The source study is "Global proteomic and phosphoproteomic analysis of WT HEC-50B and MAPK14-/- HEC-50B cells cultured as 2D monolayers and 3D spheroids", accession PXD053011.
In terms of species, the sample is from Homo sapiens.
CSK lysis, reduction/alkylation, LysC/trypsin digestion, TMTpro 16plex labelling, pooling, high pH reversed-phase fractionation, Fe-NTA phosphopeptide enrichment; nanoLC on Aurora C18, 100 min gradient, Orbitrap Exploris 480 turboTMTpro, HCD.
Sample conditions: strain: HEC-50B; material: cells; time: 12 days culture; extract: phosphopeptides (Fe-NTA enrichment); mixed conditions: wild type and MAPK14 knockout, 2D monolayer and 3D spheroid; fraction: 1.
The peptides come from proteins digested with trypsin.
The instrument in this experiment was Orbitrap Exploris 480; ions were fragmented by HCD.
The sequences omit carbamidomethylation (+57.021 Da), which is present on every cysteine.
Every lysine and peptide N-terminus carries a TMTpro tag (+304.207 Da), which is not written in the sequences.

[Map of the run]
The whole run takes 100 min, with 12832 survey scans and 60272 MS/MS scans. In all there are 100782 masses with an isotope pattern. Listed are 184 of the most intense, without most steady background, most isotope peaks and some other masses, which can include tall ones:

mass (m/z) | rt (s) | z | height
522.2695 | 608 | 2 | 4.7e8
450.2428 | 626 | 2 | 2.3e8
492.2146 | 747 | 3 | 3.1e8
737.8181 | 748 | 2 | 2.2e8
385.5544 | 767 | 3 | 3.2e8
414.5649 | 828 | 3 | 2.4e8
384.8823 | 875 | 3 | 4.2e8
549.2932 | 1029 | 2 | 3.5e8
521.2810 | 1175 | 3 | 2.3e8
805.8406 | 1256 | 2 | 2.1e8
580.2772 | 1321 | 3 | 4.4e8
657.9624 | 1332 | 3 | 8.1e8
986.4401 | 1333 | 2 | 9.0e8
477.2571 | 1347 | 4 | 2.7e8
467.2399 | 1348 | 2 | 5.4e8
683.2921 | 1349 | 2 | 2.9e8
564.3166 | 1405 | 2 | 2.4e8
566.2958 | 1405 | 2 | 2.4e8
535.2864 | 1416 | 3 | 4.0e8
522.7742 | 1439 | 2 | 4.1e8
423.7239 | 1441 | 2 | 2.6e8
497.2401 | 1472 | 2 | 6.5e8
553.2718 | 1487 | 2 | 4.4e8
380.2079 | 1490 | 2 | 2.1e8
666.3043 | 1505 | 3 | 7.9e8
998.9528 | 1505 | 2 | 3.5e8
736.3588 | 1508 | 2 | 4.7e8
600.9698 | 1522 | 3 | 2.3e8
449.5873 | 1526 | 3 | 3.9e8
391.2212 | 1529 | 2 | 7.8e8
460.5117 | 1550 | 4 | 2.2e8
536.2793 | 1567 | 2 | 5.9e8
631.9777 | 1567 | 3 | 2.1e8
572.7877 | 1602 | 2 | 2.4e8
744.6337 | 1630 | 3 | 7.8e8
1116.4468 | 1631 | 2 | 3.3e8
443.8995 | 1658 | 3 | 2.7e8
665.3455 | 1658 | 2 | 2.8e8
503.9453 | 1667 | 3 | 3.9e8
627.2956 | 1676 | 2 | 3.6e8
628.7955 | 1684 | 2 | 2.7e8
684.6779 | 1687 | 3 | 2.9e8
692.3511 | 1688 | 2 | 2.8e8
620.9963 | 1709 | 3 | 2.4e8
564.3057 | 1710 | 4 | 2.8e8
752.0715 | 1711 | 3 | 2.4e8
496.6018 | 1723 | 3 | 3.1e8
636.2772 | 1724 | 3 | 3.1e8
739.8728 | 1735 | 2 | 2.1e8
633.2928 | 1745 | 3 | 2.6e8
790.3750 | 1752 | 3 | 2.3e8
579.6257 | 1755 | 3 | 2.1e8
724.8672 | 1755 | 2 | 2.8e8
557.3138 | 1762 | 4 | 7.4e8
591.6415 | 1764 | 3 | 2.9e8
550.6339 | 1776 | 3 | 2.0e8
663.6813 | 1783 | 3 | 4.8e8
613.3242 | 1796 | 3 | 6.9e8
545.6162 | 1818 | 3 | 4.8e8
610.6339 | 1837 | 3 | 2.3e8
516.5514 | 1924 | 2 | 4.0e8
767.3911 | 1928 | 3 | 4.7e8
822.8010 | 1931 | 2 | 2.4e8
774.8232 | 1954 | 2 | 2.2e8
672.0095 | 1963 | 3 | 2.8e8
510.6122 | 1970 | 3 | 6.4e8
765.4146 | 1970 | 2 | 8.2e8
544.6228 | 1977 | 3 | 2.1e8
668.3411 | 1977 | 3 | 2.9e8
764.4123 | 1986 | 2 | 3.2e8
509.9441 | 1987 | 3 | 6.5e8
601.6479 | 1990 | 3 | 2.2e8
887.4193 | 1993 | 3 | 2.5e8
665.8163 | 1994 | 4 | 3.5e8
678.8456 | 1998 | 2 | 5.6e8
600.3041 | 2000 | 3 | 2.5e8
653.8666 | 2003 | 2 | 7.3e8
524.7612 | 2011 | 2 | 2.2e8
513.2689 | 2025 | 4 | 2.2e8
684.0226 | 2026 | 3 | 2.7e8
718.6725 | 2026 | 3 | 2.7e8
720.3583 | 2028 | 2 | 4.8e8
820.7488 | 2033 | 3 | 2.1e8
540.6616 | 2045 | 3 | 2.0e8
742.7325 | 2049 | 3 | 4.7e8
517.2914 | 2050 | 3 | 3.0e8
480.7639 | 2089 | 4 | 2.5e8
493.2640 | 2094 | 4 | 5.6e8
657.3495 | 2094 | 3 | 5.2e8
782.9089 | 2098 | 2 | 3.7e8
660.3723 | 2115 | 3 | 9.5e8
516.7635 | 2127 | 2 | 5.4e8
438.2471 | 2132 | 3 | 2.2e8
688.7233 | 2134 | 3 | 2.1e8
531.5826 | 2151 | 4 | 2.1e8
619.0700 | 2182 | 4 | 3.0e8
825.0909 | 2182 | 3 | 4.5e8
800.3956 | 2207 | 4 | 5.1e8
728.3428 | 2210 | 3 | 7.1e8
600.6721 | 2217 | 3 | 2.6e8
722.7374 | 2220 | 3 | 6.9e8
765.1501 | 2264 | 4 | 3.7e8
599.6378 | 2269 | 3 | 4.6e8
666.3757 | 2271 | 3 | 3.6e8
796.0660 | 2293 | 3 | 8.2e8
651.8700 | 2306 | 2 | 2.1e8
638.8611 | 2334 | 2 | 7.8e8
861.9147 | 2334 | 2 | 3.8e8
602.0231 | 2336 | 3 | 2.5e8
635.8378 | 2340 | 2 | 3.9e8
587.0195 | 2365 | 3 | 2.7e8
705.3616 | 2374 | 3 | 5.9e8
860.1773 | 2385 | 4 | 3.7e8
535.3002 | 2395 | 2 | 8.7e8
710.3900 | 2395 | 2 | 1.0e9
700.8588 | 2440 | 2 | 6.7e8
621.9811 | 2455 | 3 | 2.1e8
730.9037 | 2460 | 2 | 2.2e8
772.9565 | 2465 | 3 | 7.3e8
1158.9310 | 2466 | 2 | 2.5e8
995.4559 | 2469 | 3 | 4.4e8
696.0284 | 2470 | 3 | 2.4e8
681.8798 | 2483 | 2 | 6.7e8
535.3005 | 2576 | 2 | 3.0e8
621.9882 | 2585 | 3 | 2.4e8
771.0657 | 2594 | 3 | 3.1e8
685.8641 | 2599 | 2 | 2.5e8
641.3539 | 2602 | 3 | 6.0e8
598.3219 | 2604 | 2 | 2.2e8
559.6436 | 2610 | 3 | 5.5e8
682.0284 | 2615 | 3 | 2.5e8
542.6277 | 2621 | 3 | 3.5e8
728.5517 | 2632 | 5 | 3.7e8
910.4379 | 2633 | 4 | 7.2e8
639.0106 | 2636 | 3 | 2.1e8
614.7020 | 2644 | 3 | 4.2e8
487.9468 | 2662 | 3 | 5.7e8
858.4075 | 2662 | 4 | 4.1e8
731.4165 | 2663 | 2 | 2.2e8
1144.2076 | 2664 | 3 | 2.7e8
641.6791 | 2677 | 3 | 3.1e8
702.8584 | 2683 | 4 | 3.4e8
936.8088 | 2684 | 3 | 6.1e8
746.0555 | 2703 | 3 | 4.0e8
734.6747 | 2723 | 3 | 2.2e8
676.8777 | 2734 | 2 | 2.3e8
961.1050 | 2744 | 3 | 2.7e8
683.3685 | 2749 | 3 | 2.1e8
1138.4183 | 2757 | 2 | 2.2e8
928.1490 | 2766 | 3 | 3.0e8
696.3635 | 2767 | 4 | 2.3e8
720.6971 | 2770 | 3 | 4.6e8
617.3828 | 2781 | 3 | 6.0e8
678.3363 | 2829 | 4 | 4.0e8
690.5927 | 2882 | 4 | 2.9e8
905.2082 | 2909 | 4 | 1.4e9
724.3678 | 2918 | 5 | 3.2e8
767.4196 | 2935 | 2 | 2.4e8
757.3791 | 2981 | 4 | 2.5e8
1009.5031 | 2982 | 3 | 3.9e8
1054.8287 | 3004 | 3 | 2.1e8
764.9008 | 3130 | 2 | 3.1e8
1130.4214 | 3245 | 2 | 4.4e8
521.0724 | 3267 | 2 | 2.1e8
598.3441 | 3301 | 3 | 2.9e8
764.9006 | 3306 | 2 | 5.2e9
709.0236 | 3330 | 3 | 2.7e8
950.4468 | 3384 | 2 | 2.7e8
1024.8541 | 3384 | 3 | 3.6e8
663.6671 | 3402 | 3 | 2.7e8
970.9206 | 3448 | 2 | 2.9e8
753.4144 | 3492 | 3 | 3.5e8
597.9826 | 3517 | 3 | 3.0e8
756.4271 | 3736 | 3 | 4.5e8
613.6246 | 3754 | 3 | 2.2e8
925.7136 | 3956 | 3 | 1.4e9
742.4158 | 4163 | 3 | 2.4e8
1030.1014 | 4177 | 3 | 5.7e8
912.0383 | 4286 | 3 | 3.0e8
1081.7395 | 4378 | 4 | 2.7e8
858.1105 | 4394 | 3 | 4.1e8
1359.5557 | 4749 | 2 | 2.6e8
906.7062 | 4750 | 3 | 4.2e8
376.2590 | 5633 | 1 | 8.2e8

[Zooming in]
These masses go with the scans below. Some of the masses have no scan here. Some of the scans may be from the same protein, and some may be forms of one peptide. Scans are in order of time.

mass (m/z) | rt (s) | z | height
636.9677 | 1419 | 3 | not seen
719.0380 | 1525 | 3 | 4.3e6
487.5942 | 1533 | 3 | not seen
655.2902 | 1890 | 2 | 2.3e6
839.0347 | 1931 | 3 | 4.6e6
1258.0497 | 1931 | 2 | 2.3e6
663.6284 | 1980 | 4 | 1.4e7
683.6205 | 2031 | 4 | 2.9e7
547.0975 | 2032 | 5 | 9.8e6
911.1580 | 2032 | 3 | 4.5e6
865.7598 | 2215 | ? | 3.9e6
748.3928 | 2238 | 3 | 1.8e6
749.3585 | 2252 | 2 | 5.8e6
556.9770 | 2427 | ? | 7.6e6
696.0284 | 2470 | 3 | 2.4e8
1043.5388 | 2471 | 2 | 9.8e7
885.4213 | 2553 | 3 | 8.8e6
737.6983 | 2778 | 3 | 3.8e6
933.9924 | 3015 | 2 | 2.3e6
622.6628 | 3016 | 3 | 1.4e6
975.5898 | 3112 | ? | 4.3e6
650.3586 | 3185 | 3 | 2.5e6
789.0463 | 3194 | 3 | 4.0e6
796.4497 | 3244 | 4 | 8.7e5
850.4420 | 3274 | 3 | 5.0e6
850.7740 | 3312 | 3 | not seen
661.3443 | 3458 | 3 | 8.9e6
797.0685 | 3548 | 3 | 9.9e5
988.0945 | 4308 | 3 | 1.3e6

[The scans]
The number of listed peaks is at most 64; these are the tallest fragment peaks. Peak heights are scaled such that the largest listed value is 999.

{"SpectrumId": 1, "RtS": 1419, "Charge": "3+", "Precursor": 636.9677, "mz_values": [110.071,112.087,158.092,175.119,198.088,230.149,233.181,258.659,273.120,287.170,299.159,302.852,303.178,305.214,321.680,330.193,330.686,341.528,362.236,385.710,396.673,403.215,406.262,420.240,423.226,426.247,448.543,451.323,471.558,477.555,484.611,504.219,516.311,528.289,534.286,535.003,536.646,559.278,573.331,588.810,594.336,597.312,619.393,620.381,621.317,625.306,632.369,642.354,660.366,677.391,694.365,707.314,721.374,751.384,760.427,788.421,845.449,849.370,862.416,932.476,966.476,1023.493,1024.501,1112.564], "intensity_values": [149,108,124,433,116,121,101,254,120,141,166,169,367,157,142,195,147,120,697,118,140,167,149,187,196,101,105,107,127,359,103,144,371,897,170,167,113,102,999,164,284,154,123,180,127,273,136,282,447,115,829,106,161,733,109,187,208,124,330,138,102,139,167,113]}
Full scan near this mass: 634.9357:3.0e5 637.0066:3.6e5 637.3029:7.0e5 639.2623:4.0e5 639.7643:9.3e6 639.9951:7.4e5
Labelled peaks:
  175.119 y1+ +R
  303.178 y3+ +GA
  528.289 y5+ +PQ
  396.673 y7++ +PS(ph)
  849.370 y8+ +G
  362.236 b1+ +G
  516.311 b3+ +PG
  573.331 b4+ +G
  660.366 b5+ +S
  788.421 b6+ +Q
  845.449 b7+ +G
  932.476 b8+ +S
  158.092 y1-NH3+
  597.312 y6-H3PO4+
  299.159 y6-H3PO4++
  694.365 y7-H3PO4+
  751.384 y8-H3PO4+
  966.476 y10-H3PO4+
  1023.493 y11-H3PO4+
  642.354 b5-H2O+
  632.369 a5+
  760.427 a6+
  273.120 int(GSQ)
  112.087 immonium R-NH3
  305.214 intact tag
  1024.501 y11-H3PO4+ isotope
Proposed peptide: GPGGSQGSQGPS(ph)PQGAR
Chance of being right: 99%

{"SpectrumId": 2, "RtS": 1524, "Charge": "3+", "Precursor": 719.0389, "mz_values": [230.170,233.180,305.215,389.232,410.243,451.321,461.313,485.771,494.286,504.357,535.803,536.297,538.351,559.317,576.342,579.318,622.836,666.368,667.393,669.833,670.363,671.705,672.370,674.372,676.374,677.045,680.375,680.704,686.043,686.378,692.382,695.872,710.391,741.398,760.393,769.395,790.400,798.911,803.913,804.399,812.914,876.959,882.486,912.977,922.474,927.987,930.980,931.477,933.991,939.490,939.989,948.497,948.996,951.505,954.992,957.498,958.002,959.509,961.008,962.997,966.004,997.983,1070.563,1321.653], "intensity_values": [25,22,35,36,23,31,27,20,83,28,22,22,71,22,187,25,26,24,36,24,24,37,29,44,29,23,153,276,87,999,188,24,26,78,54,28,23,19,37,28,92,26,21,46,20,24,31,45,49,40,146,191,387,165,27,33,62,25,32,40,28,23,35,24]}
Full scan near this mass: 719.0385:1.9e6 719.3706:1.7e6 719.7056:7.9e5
Labelled peaks:
  451.321 y1+ +K
  538.351 y2+ +S
  667.393 y3+ +E
  882.486 y5+ +SQ
  1070.563 y7+ +TS
  461.313 b1+ +R
  576.342 b2+ +D
  410.243 b4++ +SR
  951.505 y6-H2O+
  741.398 y11-H3PO4++
  798.911 y12-H3PO4++
  559.317 b2-NH3+
  494.286 b6-H3PO4++
  695.872 b10-H3PO4++
  760.393 b11-H3PO4++
  803.913 b12-H3PO4++
  686.378 prec-H3PO4+++
  305.215 intact tag
Proposed peptide: RDSRVS(ph)TSSQESK
Chance of being right: 95%

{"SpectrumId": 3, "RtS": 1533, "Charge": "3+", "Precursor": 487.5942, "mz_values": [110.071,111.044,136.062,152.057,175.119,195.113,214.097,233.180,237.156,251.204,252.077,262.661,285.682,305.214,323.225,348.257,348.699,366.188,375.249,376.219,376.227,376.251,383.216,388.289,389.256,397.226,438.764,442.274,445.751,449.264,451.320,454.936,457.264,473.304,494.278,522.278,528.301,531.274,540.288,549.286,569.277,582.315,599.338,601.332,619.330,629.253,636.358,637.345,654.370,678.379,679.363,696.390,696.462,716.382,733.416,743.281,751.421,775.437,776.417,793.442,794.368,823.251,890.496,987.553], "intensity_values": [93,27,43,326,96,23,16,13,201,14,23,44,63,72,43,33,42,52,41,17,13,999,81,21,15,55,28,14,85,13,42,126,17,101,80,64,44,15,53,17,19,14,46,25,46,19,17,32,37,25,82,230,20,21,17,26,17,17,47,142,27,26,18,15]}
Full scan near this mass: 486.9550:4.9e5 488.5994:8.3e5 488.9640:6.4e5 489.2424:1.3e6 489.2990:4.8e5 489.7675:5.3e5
Labelled peaks:
  175.119 y1+ +R
  794.368 y7+
  376.251 b1+ +A
  473.304 b2+ +P
  457.264 y4-H3PO4+
  528.301 y5-H3PO4+
  599.338 y6-H3PO4+
  696.390 y7-H3PO4+
  348.699 y7-H3PO4++
  793.442 y8-H3PO4+
  397.226 y8-H3PO4++
  890.496 y9-H3PO4+
  445.751 y9-H3PO4++
  987.553 y10-H3PO4+
  494.278 y10-H3PO4++
  348.257 a1+
  454.936 prec-H3PO4+++
  195.113 int(PP)
  305.214 intact tag
Proposed peptide: APPPPAAGS(ph)RR
Chance of being right: 99%

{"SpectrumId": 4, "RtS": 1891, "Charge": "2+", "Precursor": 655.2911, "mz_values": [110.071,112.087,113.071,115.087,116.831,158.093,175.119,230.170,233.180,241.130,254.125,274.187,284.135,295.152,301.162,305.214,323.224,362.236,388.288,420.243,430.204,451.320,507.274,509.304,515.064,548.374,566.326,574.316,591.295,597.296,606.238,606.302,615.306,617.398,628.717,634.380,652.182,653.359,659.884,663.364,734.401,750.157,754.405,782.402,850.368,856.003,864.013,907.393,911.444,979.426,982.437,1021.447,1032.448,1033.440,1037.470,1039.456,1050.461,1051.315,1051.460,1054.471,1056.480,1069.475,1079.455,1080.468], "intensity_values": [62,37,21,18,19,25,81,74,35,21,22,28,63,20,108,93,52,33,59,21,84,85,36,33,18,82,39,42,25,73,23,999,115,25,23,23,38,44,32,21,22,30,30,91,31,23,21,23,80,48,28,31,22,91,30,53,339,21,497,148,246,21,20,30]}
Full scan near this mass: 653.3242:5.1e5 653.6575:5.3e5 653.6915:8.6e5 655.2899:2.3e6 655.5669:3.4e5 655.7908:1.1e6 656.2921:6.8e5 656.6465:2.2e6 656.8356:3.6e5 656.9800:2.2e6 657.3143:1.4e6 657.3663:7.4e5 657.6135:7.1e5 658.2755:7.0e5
Labelled peaks:
  175.119 y1+ +R
  362.236 b1+ +G
  509.304 b2+ +F
  566.326 b3+ +G
  653.359 b4+ +S
  782.402 b5+ +E
  911.444 b6+ +E
  158.093 y1-NH3+
  301.162 y3-H3PO4+
  430.204 y4-H3PO4+
  850.368 y8-H3PO4+
  754.405 a5+
  606.302 prec-H3PO4++
  112.087 immonium R-NH3
  305.214 intact tag
Proposed peptide: GFGSEEGS(ph)R
Chance of being right: 99%

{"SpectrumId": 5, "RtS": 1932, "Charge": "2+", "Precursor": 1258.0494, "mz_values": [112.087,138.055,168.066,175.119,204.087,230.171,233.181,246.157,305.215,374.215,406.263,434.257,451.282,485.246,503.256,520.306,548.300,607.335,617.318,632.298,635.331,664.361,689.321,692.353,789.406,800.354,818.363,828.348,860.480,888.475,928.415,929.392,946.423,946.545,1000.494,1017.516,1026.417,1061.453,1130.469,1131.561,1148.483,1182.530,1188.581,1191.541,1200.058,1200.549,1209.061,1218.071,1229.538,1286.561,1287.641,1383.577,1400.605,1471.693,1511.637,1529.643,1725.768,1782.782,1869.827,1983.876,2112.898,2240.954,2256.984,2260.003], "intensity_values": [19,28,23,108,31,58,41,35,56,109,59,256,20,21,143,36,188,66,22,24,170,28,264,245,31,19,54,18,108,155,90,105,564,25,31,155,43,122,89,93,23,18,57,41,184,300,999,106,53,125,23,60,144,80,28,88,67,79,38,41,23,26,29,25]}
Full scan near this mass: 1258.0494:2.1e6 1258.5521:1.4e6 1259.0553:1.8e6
Labelled peaks:
  175.119 y1+ +R
  246.157 y2+ +A
  374.215 y3+ +Q
  503.256 y4+ +E
  632.298 y5+ +E
  689.321 y6+ +G
  818.363 y7+ +E
  946.423 y8+ +Q
  1061.453 y9+ +D
  434.257 b1+ +E
  548.300 b2+ +N
  635.331 b3+ +S
  692.353 b4+ +G
  789.406 b5+ +P
  888.475 b6+ +V
  1017.516 b7+ +E
  1131.561 b8+ +N
  1188.581 b9+ +G
  1287.641 b10+ +V
  485.246 y4-H2O+
  800.354 y7-H2O+
  928.415 y8-H2O+
  929.392 y8-NH3+
  1130.469 y10-H3PO4+
  1229.538 y11-H3PO4+
  1286.561 y12-H3PO4+
  1400.605 y13-H3PO4+
  1529.643 y14-H3PO4+
  1725.768 y16-H3PO4+
  1782.782 y17-H3PO4+
  1869.827 y18-H3PO4+
  1983.876 y19-H3PO4+
  617.318 b3-H2O+
  1000.494 b7-NH3+
  1471.693 b12-H3PO4+
  406.263 a1+
  520.306 a2+
  607.335 a3+
  664.361 a4+
  860.480 a6+
  1209.061 prec-H3PO4++
  112.087 immonium R-NH3
  305.215 intact tag
Proposed peptide: ENSGPVENGVS(ph)DQEGEEQAR
Chance of being right: 99%

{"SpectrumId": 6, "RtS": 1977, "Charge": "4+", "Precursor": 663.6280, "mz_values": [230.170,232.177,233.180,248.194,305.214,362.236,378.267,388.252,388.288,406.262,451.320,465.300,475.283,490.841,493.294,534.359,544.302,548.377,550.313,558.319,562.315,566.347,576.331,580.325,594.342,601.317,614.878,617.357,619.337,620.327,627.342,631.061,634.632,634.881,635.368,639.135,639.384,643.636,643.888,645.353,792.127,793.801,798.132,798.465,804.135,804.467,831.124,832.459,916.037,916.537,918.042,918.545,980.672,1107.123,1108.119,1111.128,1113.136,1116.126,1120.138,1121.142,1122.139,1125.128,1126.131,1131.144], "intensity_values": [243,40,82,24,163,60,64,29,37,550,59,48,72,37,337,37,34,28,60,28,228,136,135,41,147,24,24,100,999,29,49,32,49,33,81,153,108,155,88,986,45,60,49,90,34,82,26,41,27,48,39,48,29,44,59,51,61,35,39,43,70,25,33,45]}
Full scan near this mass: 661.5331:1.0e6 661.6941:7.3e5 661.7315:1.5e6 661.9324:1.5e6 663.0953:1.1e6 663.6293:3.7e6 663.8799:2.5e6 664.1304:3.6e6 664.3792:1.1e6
Labelled peaks:
  451.320 y1+ +K
  980.672 y3+ +PK
  490.841 y3++
  406.262 b1+ +T
  493.294 b2+ +S
  580.325 b3+ +S
  475.283 b2-H2O+
  562.315 b3-H2O+
  378.267 a1+
  465.300 a2+
  639.135 prec-H3PO4++++
  305.214 intact tag
  639.384 prec-H3PO4++++ isotope
Proposed peptide: TSSPHKEES(ph)PKK
Chance of being right: 50%
Other contenders: TSS(ph)PHKEESPKK (confidence 40%)

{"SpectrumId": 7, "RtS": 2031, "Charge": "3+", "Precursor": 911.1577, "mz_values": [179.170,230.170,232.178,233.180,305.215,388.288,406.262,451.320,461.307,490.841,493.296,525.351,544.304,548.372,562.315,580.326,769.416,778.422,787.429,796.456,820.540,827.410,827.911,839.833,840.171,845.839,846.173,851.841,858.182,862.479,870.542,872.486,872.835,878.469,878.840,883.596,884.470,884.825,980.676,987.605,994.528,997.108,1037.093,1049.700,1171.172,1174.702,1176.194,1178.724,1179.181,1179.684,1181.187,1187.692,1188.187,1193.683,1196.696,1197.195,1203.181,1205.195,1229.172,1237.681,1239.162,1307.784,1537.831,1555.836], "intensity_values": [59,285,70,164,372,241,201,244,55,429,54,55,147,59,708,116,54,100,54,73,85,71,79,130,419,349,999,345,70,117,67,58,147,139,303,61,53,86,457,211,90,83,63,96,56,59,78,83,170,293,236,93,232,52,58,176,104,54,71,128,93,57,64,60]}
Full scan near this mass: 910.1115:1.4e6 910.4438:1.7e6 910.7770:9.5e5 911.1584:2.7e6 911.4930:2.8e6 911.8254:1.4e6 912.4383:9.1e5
Labelled peaks:
  451.320 y1+ +K
  980.676 y3+ +PK
  490.841 y3++
  406.262 b1+ +T
  493.296 b2+ +S
  1049.700 y4-H3PO4+
  525.351 y4-H3PO4++
  1307.784 y6-H3PO4+
  870.542 y7-H3PO4++
  987.605 y9-H3PO4++
  562.315 b3-H3PO4+
  827.410 b9-H3PO4++
  305.215 intact tag
  827.911 b9-H3PO4++ isotope
Proposed peptide: TSS(ph)PHKEES(ph)PKK
Chance of being right: 98%

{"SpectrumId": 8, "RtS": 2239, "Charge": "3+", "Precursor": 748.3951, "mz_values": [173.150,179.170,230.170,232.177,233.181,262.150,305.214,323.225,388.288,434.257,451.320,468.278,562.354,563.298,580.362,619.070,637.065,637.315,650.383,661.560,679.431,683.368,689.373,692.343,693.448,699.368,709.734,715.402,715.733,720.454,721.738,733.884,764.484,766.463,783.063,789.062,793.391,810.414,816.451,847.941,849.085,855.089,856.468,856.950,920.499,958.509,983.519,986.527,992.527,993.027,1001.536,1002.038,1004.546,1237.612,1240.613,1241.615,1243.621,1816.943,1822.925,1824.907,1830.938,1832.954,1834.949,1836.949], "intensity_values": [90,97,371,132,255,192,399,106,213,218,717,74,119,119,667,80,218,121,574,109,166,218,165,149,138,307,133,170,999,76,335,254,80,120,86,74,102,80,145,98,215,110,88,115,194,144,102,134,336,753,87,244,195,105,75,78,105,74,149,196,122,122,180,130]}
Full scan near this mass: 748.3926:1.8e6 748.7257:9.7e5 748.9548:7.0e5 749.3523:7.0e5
Labelled peaks:
  451.320 y1+ +K
  580.362 y2+ +E
  679.431 y3+ +V
  434.257 b1+ +E
  563.298 b2+ +E
  692.343 b3+ +E
  793.391 b4+ +T
  699.368 b7++ +KGD
  562.354 y2-H2O+
  920.499 y6-H3PO4+
  856.468 y10-H3PO4++
  733.884 b8-H3PO4++
  847.941 b10-H3PO4++
  715.733 prec-H3PO4+++
  305.214 intact tag
Proposed peptide: EEETKGDS(ph)VEK
Chance of being right: 95%

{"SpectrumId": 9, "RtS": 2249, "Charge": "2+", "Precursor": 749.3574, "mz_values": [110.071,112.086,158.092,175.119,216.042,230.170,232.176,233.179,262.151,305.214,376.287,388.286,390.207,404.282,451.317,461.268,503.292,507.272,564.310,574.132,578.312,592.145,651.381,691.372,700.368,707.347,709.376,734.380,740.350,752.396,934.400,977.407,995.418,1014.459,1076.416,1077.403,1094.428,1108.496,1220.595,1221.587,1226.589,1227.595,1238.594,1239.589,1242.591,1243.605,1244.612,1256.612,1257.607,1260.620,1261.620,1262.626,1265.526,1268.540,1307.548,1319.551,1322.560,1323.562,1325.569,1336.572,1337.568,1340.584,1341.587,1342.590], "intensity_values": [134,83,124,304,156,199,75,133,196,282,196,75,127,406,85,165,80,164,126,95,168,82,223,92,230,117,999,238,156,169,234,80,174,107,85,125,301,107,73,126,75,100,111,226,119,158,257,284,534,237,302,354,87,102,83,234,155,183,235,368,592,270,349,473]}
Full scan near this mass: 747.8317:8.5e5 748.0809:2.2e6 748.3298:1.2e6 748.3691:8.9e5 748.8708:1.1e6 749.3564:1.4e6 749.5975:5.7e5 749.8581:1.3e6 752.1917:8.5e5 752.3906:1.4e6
Labelled peaks:
  175.119 y1+ +R
  262.151 y2+ +S
  390.207 y3+ +Q
  503.292 y4+ +L
  934.400 y7+ +STY(ph)
  1094.428 y8+ +C
  404.282 b1+ +V
  564.310 b2+ +C
  752.396 b4+ +ST
  995.418 b5+ +Y(ph)
  1108.496 b6+ +L
  158.092 y1-NH3+
  1076.416 y8-H2O+
  1077.403 y8-NH3+
  734.380 b4-H2O+
  977.407 b5-H2O+
  376.287 a1+
  700.368 prec-H3PO4++
  740.350 prec-H2O++
  592.145 int(CSTY(ph))
  112.086 immonium R-NH3
  216.042 immonium Y(ph)
  305.214 intact tag
Proposed peptide: VCSTY(ph)LQSR
Chance of being right: 99%

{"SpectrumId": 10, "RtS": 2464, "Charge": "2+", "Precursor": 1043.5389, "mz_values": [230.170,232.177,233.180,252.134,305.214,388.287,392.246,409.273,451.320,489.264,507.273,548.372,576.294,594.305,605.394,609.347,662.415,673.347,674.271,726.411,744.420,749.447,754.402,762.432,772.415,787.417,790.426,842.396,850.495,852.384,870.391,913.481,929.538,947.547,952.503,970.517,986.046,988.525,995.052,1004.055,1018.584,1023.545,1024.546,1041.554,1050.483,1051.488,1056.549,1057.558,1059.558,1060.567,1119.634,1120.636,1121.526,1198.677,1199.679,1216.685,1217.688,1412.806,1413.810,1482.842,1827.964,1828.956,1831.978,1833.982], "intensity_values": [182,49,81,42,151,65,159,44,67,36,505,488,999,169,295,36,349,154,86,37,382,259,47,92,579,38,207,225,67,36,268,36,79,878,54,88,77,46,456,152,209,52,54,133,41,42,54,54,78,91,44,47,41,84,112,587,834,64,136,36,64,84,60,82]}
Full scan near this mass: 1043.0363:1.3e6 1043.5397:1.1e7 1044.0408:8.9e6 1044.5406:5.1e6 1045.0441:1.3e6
Labelled peaks:
  451.320 y1+ +K
  548.372 y2+ +P
  605.394 y3+ +G
  662.415 y4+ +G
  749.447 y5+ +S
  850.495 y6+ +T
  947.547 y7+ +P
  1018.584 y8+ +A
  1119.634 y9+ +T
  1216.685 y10+ +P
  1412.806 y12+ +PV
  392.246 b1+ +S
  507.273 b2+ +D
  674.271 b3+ +S(ph)
  870.391 b5+ +PV
  929.538 y7-H2O+
  1198.677 y10-H2O+
  489.264 b2-H2O+
  576.294 b3-H3PO4+
  673.347 b4-H3PO4+
  772.415 b5-H3PO4+
  852.384 b5-H2O+
  970.517 b7-H3PO4+
  1050.483 b7-H2O+
  1041.554 b8-H3PO4+
  1121.526 b8-H2O+
  842.396 a5+
  305.214 intact tag
  1051.488 b7-H2O+ isotope
  1120.636 y9+ isotope
  1199.679 y10-H2O+ isotope
  1217.688 y10+ isotope
Proposed peptide: SDS(ph)PVPTAPTSGGPK
Chance of being right: 99%

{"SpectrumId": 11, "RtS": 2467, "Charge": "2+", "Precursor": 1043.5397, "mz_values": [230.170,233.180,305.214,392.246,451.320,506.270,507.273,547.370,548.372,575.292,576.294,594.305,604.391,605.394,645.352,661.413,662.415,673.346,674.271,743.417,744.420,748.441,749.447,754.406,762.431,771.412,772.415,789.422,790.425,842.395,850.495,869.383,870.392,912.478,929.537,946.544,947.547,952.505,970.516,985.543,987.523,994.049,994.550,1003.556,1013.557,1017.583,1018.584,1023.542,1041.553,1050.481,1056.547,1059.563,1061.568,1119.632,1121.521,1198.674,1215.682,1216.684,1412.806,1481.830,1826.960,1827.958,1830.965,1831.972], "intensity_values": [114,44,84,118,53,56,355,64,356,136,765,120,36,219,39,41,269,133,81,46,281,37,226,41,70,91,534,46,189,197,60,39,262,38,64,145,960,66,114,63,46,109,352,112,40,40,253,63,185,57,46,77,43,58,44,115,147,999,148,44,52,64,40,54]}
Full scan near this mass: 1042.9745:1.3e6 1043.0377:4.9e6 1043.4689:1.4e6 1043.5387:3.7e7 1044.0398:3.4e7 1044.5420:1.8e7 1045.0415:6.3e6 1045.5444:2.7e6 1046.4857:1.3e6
Same precursor as scan 10 and at about the same time. Shared peaks include scan 10's y4+, y5+, y6+, y7+, y8+, y9+, y10+ and y12+.
Labelled peaks:
  451.320 y1+ +K
  548.372 y2+ +P
  605.394 y3+ +G
  662.415 y4+ +G
  749.447 y5+ +S
  850.495 y6+ +T
  947.547 y7+ +P
  1018.584 y8+ +A
  1119.632 y9+ +T
  1216.684 y10+ +P
  1412.806 y12+ +PV
  392.246 b1+ +S
  507.273 b2+ +D
  674.271 b3+ +S(ph)
  870.392 b5+ +PV
  929.537 y7-H2O+
  1198.674 y10-H2O+
  1481.830 y13-H3PO4+
  576.294 b3-H3PO4+
  673.346 b4-H3PO4+
  772.415 b5-H3PO4+
  970.516 b7-H3PO4+
  1050.481 b7-H2O+
  1041.553 b8-H3PO4+
  1121.521 b8-H2O+
  842.395 a5+
  994.550 prec-H3PO4++
  305.214 intact tag
Proposed peptide: SDS(ph)PVPTAPTSGGPK
Chance of being right: 99%

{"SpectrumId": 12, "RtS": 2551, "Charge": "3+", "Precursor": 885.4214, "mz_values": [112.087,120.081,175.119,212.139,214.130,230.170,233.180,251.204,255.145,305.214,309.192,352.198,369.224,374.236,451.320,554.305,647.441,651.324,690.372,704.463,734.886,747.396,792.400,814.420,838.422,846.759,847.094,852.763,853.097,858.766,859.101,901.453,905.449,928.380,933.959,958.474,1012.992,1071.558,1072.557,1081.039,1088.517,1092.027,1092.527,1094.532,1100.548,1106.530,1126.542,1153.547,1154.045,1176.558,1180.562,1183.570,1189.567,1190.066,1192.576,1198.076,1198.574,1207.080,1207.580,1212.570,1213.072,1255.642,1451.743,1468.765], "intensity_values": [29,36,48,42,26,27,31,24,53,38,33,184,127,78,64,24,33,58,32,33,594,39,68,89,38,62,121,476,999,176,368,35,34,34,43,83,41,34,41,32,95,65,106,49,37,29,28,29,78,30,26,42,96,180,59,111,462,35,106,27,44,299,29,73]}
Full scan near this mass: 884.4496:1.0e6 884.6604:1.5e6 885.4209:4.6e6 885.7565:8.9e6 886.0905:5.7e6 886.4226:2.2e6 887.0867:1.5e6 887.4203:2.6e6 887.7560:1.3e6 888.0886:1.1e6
Labelled peaks:
  175.119 y1+ +R
  369.224 y3+ +PP
  554.305 y5+ +GQ
  814.420 y7+ +PY
  901.453 y8+ +S
  958.474 y9+ +G
  1071.558 y10+ +L
  1255.642 y12+ +PS
  1468.765 y14+ +GR
  734.886 y14++
  792.400 y15++ +D
  905.449 y17++ +PE
  933.959 y18++ +G
  1012.992 y20++ +GT
  1092.027 y22++ +GT
  255.145 y2-NH3+
  352.198 y3-NH3+
  1451.743 y14-NH3+
  690.372 b5-H3PO4+
  747.396 b6-H3PO4+
  1088.517 b9-H3PO4+
  651.324 b11-H3PO4++
  1094.532 b20-H3PO4++
  852.763 prec-H3PO4+++
  214.130 int(GR)
  112.087 immonium R-NH3
  305.214 intact tag
  853.097 prec-H3PO4+++ isotope
  1072.557 y10+ isotope
  1092.527 y22++ isotope
Proposed peptide: S(ph)GTGTGPEDGRPSLGSPYGQPPR
Chance of being right: 90%
Other contenders: SGT(ph)GTGPEDGRPSLGSPYGQPPR (confidence 5%)

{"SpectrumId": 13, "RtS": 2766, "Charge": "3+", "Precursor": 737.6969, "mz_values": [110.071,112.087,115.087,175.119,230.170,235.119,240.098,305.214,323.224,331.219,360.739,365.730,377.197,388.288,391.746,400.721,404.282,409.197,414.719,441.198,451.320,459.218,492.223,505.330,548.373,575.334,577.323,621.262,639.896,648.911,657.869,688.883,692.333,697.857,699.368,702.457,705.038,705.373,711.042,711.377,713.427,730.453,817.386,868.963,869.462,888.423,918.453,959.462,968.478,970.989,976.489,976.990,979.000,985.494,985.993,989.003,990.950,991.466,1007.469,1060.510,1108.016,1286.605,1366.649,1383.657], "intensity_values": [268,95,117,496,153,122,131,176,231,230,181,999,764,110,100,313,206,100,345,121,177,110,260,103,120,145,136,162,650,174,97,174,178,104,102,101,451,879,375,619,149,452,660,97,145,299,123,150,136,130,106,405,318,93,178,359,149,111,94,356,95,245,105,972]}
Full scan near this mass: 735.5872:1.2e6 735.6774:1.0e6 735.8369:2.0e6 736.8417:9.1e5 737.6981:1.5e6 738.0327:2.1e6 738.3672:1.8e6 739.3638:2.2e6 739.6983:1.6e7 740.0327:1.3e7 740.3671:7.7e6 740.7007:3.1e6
Labelled peaks:
  175.119 y1+ +R
  377.197 y3+ +MA
  492.223 y4+ +D
  621.262 y5+ +E
  817.386 y7+ +PV
  409.197 y7++
  888.423 y8+ +A
  959.462 y9+ +A
  1060.510 y10+ +T
  1286.605 y12+ +PE
  1383.657 y13+ +P
  692.333 y13++
  404.282 b1+ +V
  505.330 b2+ +T
  331.219 b3++ +R
  414.719 b4++ +S(ph)
  697.857 b10++
  730.453 b4-H3PO4+
  365.730 b4-H3PO4++
  868.963 b14-H3PO4++
  705.038 prec-H3PO4+++
  441.198 int(PVED)
  112.087 immonium R-NH3
  305.214 intact tag
  705.373 prec-H3PO4+++ isotope
  869.462 b14-H3PO4++ isotope
Proposed peptide: VTRS(ph)PPETAAPVEDMAR
Chance of being right: 99%

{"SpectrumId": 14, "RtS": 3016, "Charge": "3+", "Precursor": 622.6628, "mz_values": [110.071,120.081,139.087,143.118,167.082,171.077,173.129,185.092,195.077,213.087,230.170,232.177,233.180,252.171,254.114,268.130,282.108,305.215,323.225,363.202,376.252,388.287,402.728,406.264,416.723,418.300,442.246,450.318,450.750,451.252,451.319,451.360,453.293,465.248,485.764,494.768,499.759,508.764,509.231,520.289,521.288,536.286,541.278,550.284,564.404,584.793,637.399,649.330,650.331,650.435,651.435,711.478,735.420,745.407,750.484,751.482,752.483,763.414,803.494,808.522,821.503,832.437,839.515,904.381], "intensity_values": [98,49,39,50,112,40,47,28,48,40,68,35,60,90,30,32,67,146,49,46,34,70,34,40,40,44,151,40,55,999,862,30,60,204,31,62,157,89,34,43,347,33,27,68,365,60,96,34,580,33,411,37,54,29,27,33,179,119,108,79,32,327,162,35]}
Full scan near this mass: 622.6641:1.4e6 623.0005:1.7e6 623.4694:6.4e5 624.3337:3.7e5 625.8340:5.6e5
Labelled peaks:
  451.319 y1+ +K
  564.404 y2+ +L
  651.435 y3+ +S
  752.483 y4+ +T
  839.515 y5+ +S
  406.264 b1+ +T
  521.288 b2+ +D
  650.331 b3+ +E
  763.414 b4+ +I
  821.503 y5-H2O+
  745.407 b4-H2O+
  832.437 b5-H3PO4+
  735.420 a4+
  167.082 int(PS-H2O)
  185.092 int(PS)
  305.215 intact tag
Proposed peptide: TDEIS(ph)PSTSLK
Chance of being right: 99%

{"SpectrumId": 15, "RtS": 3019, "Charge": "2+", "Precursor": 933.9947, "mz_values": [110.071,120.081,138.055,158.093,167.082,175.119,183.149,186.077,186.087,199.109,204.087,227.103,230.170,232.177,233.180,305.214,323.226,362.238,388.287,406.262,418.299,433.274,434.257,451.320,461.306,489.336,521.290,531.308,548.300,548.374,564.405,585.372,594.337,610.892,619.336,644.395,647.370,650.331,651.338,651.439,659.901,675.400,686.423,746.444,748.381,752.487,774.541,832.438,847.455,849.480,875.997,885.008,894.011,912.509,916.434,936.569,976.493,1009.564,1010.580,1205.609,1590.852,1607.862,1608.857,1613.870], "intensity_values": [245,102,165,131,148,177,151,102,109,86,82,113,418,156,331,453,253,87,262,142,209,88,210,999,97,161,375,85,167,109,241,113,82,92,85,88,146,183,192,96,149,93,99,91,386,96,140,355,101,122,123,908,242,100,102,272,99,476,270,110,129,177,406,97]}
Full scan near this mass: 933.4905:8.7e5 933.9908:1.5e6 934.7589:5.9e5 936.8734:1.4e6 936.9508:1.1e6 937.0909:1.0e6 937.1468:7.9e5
Labelled peaks:
  451.320 y1+ +K
  564.405 y2+ +L
  651.439 y3+ +S
  752.487 y4+ +T
  936.569 y6+ +PS
  406.262 b1+ +T
  521.290 b2+ +D
  650.331 b3+ +E
  832.438 b5-H3PO4+
  305.214 intact tag
  651.338 b3+ isotope
Proposed peptide: TDEIS(ph)PSTSLK via the M+1 peak
Chance of being right: 95%

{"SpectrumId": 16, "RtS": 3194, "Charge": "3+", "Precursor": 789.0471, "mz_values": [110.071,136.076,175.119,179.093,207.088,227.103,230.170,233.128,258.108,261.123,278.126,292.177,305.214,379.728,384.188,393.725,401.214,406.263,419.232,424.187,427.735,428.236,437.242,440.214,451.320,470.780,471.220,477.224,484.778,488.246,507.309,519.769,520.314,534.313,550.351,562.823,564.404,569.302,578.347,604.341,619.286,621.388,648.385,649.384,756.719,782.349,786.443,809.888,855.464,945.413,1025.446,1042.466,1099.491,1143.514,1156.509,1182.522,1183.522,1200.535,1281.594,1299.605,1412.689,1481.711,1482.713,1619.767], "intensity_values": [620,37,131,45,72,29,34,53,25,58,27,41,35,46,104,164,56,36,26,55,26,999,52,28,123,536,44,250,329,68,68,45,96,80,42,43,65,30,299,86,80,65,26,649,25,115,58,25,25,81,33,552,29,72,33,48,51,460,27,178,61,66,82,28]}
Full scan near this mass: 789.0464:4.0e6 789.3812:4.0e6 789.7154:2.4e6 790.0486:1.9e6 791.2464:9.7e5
Labelled peaks:
  175.119 y1+ +R
  401.214 y3+ +PE
  488.246 y4+ +S
  619.286 y5+ +M
  782.349 y6+ +Y
  945.413 y7+ +Y
  1042.466 y8+ +P
  1143.514 y9+ +T
  1200.535 y10+ +G
  1299.605 y11+ +V
  1412.689 y12+ +L
  406.263 b1+ +T
  507.309 b2+ +T
  578.347 b3+ +A
  649.384 b4+ +A
  786.443 b5+ +H
  393.725 b5++
  477.224 b6++ +S(ph)
  384.188 y3-NH3+
  471.220 y4-NH3+
  1025.446 y8-NH3+
  1182.522 y10-H2O+
  1281.594 y11-H2O+
  1481.711 y13-H3PO4+
  809.888 y14-H3PO4++
  855.464 b6-H3PO4+
  428.236 b6-H3PO4++
  484.778 b7-H3PO4++
  534.313 b8-H3PO4++
  562.823 b9-H3PO4++
  550.351 a3+
  621.388 a4+
  227.103 int(PE)
  233.128 int(PY-CO)
  261.123 int(PY)
  424.187 int(PYY)
  110.071 immonium H
  136.076 immonium Y
  305.214 intact tag
  1183.522 y10-H2O+ isotope
  1482.713 y13-H3PO4+ isotope
Proposed peptide: TTAAHS(ph)LVGTPYYMSPER
Chance of being right: 99%

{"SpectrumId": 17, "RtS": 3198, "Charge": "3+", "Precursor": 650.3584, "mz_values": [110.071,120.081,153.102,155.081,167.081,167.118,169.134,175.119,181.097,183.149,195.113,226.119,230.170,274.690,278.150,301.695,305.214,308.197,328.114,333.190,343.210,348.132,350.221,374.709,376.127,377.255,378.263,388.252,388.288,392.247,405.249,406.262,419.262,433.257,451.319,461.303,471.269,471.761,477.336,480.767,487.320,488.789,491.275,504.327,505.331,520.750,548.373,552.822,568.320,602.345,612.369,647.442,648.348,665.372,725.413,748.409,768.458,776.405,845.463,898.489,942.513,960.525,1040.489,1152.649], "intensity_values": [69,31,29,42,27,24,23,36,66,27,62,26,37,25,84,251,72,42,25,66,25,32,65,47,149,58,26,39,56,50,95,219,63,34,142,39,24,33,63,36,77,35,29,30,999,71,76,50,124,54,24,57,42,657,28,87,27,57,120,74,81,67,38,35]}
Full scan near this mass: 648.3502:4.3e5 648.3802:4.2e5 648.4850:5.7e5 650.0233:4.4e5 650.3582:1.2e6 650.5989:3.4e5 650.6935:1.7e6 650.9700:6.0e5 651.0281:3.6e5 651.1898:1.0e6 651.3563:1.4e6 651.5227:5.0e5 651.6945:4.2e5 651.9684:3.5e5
Labelled peaks:
  175.119 y1+ +R
  343.210 y3+ +PA
  471.269 y4+ +Q
  568.320 y5+ +P
  665.372 y6+ +P
  333.190 y6++
  1040.489 y9+ +PPT(ph)
  520.750 y9++
  406.262 b1+ +T
  505.331 b2+ +V
  648.348 y6-NH3+
  748.409 y7-H3PO4+
  374.709 y7-H3PO4++
  845.463 y8-H3PO4+
  942.513 y9-H3PO4+
  471.761 y9-H3PO4++
  1152.649 y11-H3PO4+
  487.320 b2-H2O+
  378.263 a1+
  477.336 a2+
  167.118 int(PP-CO)
  195.113 int(PP)
  226.119 int(PQ)
  308.197 int(PPL)
  376.127 int(PPT(ph))
  405.249 int(PPPL)
  305.214 intact tag
Proposed peptide: TVPPPLPPT(ph)PPQPAR
Chance of being right: 99%

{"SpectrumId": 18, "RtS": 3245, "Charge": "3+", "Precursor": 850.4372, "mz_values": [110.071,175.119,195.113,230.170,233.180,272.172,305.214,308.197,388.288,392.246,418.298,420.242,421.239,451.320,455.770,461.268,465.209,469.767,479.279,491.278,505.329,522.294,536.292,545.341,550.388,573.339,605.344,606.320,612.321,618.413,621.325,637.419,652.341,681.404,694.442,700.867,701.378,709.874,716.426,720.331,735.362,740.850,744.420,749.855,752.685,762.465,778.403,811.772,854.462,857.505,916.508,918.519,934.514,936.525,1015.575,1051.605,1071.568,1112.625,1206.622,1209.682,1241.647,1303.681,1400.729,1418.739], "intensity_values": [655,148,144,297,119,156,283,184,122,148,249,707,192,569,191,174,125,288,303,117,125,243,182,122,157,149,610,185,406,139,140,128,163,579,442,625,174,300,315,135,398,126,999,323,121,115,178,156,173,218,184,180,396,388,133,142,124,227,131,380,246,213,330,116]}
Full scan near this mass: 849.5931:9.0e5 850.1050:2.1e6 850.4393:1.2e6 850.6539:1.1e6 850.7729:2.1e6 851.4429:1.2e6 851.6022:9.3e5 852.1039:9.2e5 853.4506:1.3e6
Labelled peaks:
  175.119 y1+ +R
  272.172 y2+ +P
  681.404 y6+
  420.242 y8++ +GT
  936.525 y9+ +P
  749.855 y15++
  392.246 b1+ +S
  479.279 b2+ +S
  744.420 b5+ +PPA
  1051.605 b8+ +PPL
  918.519 y9-H2O+
  1206.622 y13-H3PO4+
  1303.681 y14-H3PO4+
  652.341 y14-H3PO4++
  1400.729 y15-H3PO4+
  700.867 y15-H3PO4++
  740.850 y15-H2O++
  854.462 y18-H3PO4++
  461.268 b2-H2O+
  716.426 a5+
  308.197 int(PPL)
  573.339 int(PPAPPL)
  305.214 intact tag
Proposed peptide: SSPPAPPLPPGSGS(ph)PGTPQALPR
Chance of being right: 90%
Other contenders: SSPPAPPLPPGS(ph)GSPGTPQALPR (confidence 5%)

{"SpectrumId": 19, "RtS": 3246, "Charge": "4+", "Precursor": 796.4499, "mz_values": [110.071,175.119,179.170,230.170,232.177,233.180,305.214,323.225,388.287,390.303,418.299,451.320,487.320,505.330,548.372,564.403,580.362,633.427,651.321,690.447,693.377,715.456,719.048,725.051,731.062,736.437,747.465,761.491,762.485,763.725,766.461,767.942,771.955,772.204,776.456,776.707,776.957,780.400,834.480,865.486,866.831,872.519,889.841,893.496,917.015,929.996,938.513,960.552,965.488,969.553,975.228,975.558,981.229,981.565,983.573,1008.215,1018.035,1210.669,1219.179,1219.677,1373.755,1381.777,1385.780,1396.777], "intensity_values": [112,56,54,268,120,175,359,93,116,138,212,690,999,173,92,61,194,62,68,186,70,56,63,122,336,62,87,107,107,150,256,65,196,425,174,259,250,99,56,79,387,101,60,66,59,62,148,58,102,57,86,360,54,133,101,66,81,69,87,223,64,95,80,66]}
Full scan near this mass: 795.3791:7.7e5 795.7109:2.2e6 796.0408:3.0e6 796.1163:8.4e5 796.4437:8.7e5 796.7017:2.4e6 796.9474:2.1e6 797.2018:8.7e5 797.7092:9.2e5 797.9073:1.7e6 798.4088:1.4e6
Labelled peaks:
  451.320 y1+ +K
  580.362 y2+ +E
  766.461 y4+ +SV
  938.513 y6+ +GD
  736.437 y8++ +TK
  929.996 y11++ +EEE
  834.480 y14+++ +PIK
  866.831 y15+++ +P
  418.299 b1+ +I
  487.320 b2-H3PO4+
  390.303 a1+
  771.955 prec-H3PO4++++
  305.214 intact tag
  772.204 prec-H3PO4++++ isotope
Proposed peptide: IS(ph)PPIKEEETKGDSVEK
Chance of being right: 98%

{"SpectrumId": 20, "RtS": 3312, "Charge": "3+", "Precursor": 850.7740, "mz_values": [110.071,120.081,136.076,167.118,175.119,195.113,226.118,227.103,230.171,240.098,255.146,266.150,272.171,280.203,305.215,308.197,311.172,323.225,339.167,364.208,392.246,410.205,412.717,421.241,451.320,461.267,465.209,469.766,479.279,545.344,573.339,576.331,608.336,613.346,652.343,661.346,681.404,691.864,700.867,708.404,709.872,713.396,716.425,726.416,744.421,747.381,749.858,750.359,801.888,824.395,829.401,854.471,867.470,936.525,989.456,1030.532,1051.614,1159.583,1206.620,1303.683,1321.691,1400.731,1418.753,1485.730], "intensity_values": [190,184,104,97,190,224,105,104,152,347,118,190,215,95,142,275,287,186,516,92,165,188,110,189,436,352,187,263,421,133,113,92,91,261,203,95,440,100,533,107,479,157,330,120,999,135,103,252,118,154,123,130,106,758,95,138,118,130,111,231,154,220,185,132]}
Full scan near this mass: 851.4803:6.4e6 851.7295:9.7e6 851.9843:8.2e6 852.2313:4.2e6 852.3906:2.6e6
Labelled peaks:
  175.119 y1+ +R
  272.171 y2+ +P
  681.404 y6+
  936.525 y9+ +PGT
  749.858 y15++
  392.246 b1+ +S
  479.279 b2+ +S
  576.331 b3+ +P
  744.421 b5+ +PA
  1051.614 b8+ +PPL
  255.146 y2-NH3+
  1206.620 y13-H3PO4+
  1303.683 y14-H3PO4+
  652.343 y14-H3PO4++
  1400.731 y15-H3PO4+
  700.867 y15-H3PO4++
  461.267 b2-H2O+
  726.416 b5-H2O+
  716.425 a5+
  167.118 int(PP-CO)
  195.113 int(PP)
  226.118 int(PQ)
  266.150 int(PPA)
  308.197 int(PPL)
  339.167 int(PPGS)
  573.339 int(PPAPPL)
  305.215 intact tag
  750.359 y15++ isotope
Proposed peptide: SSPPAPPLPPGSGS(ph)PGTPQALPR via the M+1 peak
Chance of being right: 85%
Other contenders: SSPPAPPLPPGS(ph)GSPGTPQALPR via the M+1 peak (confidence 10%)

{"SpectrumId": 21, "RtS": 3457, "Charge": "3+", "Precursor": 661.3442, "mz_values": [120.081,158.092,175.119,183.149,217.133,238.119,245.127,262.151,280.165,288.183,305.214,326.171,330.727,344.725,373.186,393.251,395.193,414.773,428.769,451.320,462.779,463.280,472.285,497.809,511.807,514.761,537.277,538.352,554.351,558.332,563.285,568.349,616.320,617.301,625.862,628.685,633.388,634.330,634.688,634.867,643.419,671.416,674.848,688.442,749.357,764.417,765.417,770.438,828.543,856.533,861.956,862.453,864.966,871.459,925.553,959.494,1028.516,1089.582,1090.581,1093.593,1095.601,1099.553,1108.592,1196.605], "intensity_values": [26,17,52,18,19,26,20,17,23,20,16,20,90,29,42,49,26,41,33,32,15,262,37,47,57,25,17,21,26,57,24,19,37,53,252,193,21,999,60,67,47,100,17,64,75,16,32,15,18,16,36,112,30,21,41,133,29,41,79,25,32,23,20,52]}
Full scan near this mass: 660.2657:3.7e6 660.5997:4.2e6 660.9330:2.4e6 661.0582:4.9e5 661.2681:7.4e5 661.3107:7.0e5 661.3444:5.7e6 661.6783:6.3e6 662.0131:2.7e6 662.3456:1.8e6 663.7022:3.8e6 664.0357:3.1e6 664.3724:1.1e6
Labelled peaks:
  175.119 y1+ +R
  262.151 y2+ +S
  537.277 y4+ +FQ
  634.330 y5+ +P
  749.357 y6+ +D
  959.494 y8+ +PI
  288.183 b3++ +RGG
  688.442 b4+ +I
  344.725 b4++
  393.251 b5++ +P
  856.533 b6+ +A
  428.769 b6++
  674.848 b10++
  158.092 y1-NH3+
  245.127 y2-NH3+
  373.186 y3-NH3+
  616.320 y5-H2O+
  617.301 y5-NH3+
  1028.516 y9-H3PO4+
  514.761 y9-H3PO4++
  1099.553 y10-H3PO4+
  1196.605 y11-H3PO4+
  558.332 b3-NH3+
  671.416 b4-NH3+
  925.553 b7-H3PO4+
  463.280 b7-H3PO4++
  511.807 b8-H3PO4++
  568.349 b9-H3PO4++
  625.862 b10-H3PO4++
  828.543 a6+
  628.685 prec-H3PO4+++
  326.171 int(PID)
  120.081 immonium F
  305.214 intact tag
Proposed peptide: RGGIPAS(ph)PIDPFQSR
Chance of being right: 99%

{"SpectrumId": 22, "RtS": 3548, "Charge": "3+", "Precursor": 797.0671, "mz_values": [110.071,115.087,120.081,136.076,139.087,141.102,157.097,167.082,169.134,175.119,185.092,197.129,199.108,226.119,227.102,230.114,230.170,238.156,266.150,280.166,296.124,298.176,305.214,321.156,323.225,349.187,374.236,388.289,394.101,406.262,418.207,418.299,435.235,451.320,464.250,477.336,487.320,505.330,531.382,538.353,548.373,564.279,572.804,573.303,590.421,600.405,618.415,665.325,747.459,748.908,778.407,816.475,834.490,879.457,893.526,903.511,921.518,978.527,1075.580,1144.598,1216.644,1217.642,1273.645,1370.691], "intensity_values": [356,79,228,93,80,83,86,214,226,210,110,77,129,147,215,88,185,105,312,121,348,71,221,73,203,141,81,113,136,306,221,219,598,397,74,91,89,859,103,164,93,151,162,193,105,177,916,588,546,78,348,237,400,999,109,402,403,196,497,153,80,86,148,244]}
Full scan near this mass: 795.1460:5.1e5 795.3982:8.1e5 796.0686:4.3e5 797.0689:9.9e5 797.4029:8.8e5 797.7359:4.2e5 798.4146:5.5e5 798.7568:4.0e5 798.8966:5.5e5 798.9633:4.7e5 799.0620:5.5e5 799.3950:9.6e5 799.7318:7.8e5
Labelled peaks:
  175.119 y1+ +R
  435.235 y3+ +PY
  564.279 y4+ +E
  665.325 y5+ +T
  778.407 y6+ +I
  879.457 y7+ +T
  978.527 y8+ +V
  1075.580 y9+ +P
  406.262 b1+ +T
  505.330 b2+ +V
  618.415 b3+ +I
  747.459 b4+ +E
  834.490 b5+ +S
  921.518 b6+ +S
  321.156 y2-NH3+
  418.207 y3-NH3+
  1144.598 y10-H3PO4+
  572.804 y10-H3PO4++
  1273.645 y11-H3PO4+
  1370.691 y12-H3PO4+
  487.320 b2-H2O+
  600.405 b3-H2O+
  816.475 b5-H2O+
  903.511 b6-H2O+
  1216.644 b9-H3PO4+
  477.336 a2+
  590.421 a3+
  893.526 a6+
  157.097 int(SP-CO)
  167.082 int(SP-H2O)
  169.134 int(PV-CO)
  185.092 int(SP)
  197.129 int(PV)
  199.108 int(PE-CO)
  227.102 int(PE)
  280.166 int(PVT-H2O)
  298.176 int(PVT)
  394.101 int(PES(ph))
  136.076 immonium Y
  305.214 intact tag
  573.303 y10-H3PO4++ isotope
  1217.642 b9-H3PO4+ isotope
Proposed peptide: TVIESSPES(ph)PVTITEPYR
Chance of being right: 99%

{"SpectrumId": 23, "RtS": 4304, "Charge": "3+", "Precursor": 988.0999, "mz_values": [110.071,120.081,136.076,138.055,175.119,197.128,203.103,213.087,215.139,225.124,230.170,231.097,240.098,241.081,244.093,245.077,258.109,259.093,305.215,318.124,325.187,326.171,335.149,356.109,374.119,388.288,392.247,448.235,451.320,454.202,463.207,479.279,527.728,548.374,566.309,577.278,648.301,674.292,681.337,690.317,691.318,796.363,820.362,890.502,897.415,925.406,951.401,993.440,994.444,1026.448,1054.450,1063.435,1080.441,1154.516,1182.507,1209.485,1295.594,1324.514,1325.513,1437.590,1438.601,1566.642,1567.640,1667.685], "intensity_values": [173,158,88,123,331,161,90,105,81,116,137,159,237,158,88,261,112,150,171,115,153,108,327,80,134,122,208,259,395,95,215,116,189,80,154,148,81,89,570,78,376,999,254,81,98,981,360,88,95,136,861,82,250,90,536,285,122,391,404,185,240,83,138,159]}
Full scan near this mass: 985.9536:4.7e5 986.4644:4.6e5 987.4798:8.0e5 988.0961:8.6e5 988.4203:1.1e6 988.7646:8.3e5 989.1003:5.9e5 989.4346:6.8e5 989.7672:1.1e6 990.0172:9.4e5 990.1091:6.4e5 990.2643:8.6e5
Labelled peaks:
  175.119 y1+ +R
  335.149 y2+ +C
  448.235 y3+ +I
  577.278 y4+ +E
  691.318 y5+ +N
  820.362 y6+ +E
  951.401 y7+ +M
  1080.441 y8+ +E
  1209.485 y9+ +E
  1324.514 y10+ +D
  1437.590 y11+ +L
  1566.642 y12+ +E
  1667.685 y13+ +T
  392.247 b1+ +S
  479.279 b2+ +S
  566.309 b3+ +S
  681.337 b4+ +D
  796.363 b5+ +D
  925.406 b6+ +E
  1054.450 b7+ +E
  1182.507 b8+ +Q
  1295.594 b9+ +L
  318.124 y2-NH3+
  674.292 y5-NH3+
  897.415 a6+
  1026.448 a7+
  1154.516 a8+
  197.128 int(LT-H2O)
  203.103 int(TE-CO)
  213.087 int(TE-H2O)
  215.139 int(LT)
  231.097 int(TE)
  240.098 int(EQ-H2O)
  241.081 int(EE-H2O)
  244.093 int(EN)
  245.077 int(DE)
  258.109 int(EQ)
  259.093 int(EE)
  356.109 int(DEE-H2O)
  374.119 int(DEE)
  305.215 intact tag
  1325.513 y10+ isotope
  1438.601 y11+ isotope
  1567.640 y12+ isotope
Proposed peptide: SSSDDEEQLTELDEEMENEICR
Chance of being right: 99%

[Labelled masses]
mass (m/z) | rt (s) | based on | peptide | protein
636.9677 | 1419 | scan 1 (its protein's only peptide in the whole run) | GPGGSQGSQGPS(ph)PQGAR | NSMCE3 (rests on one peptide)
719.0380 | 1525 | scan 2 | RDSRVS(ph)TSSQESK | ZC3H14
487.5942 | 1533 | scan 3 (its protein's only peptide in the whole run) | APPPPAAGS(ph)RR | TMEM238 (rests on one peptide)
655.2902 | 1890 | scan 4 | GFGSEEGS(ph)R | RBM8A
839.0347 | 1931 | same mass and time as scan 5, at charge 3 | ENSGPVENGVS(ph)DQEGEEQAR | GEMIN5
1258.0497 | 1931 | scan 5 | ENSGPVENGVS(ph)DQEGEEQAR | GEMIN5
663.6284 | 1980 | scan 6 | TSSPHKEES(ph)PKK (site uncertain) | PAPOLA
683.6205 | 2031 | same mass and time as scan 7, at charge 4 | TSS(ph)PHKEES(ph)PKK | PAPOLA
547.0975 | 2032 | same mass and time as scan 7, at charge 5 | TSS(ph)PHKEES(ph)PKK | PAPOLA
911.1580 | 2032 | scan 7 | TSS(ph)PHKEES(ph)PKK | PAPOLA
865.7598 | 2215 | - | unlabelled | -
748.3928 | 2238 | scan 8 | EEETKGDS(ph)VEK | ZC3H14
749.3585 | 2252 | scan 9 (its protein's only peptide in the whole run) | VCSTY(ph)LQSR | HIPK1 (or a close relative) (rests on one peptide)
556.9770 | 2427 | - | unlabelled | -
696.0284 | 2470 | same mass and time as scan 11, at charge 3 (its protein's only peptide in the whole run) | SDS(ph)PVPTAPTSGGPK | METTL3 (rests on one peptide)
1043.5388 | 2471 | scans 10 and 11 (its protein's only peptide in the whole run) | SDS(ph)PVPTAPTSGGPK | METTL3 (rests on one peptide)
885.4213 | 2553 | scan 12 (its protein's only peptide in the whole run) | S(ph)GTGTGPEDGRPSLGSPYGQPPR (site uncertain) | PDLIM4 (rests on one peptide)
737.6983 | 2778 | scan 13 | VTRS(ph)PPETAAPVEDMAR | SH3BP1 (or a close relative)
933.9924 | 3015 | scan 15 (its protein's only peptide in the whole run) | TDEIS(ph)PSTSLK via the M+1 peak | KANK4 (rests on one peptide)
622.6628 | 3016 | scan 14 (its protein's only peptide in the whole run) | TDEIS(ph)PSTSLK | KANK4 (rests on one peptide)
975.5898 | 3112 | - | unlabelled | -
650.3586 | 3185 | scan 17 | TVPPPLPPT(ph)PPQPAR | SH3BP1
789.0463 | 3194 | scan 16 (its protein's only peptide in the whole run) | TTAAHS(ph)LVGTPYYMSPER | NEK6 (or a close relative) (rests on one peptide)
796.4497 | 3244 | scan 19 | IS(ph)PPIKEEETKGDSVEK | ZC3H14
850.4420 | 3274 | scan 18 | SSPPAPPLPPGSGS(ph)PGTPQALPR (site uncertain) | SH3BP1
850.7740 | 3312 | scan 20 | SSPPAPPLPPGSGS(ph)PGTPQALPR via the M+1 peak (site uncertain) | SH3BP1
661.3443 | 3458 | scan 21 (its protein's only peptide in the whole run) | RGGIPAS(ph)PIDPFQSR | TRIM47 (rests on one peptide)
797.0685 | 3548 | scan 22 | TVIESSPES(ph)PVTITEPYR | GEMIN5
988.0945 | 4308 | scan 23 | SSSDDEEQLTELDEEMENEICR | SAAL1

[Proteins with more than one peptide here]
- Scans 2, 8 and 19: 3 peptides of Zinc finger CCCH domain-containing protein 14 (ZC3H14, Q6PJT7). These scans cover residues 127-139 and 408-424 of its 736 residues.
- Scans 5 and 22: 2 peptides of Gem-associated protein 5 (GEMIN5, Q8TEQ6). These scans cover residues 616-633 and 768-787 of its 1508 residues.
- Scans 13, 17, 18 and 20: 3 peptides of SH3 domain-binding protein 1 (SH3BP1, Q9Y3L3). These scans cover residues 547-563, 585-607 and 618-632 of its 701 residues. 1 of the peptides could also come from a close relative.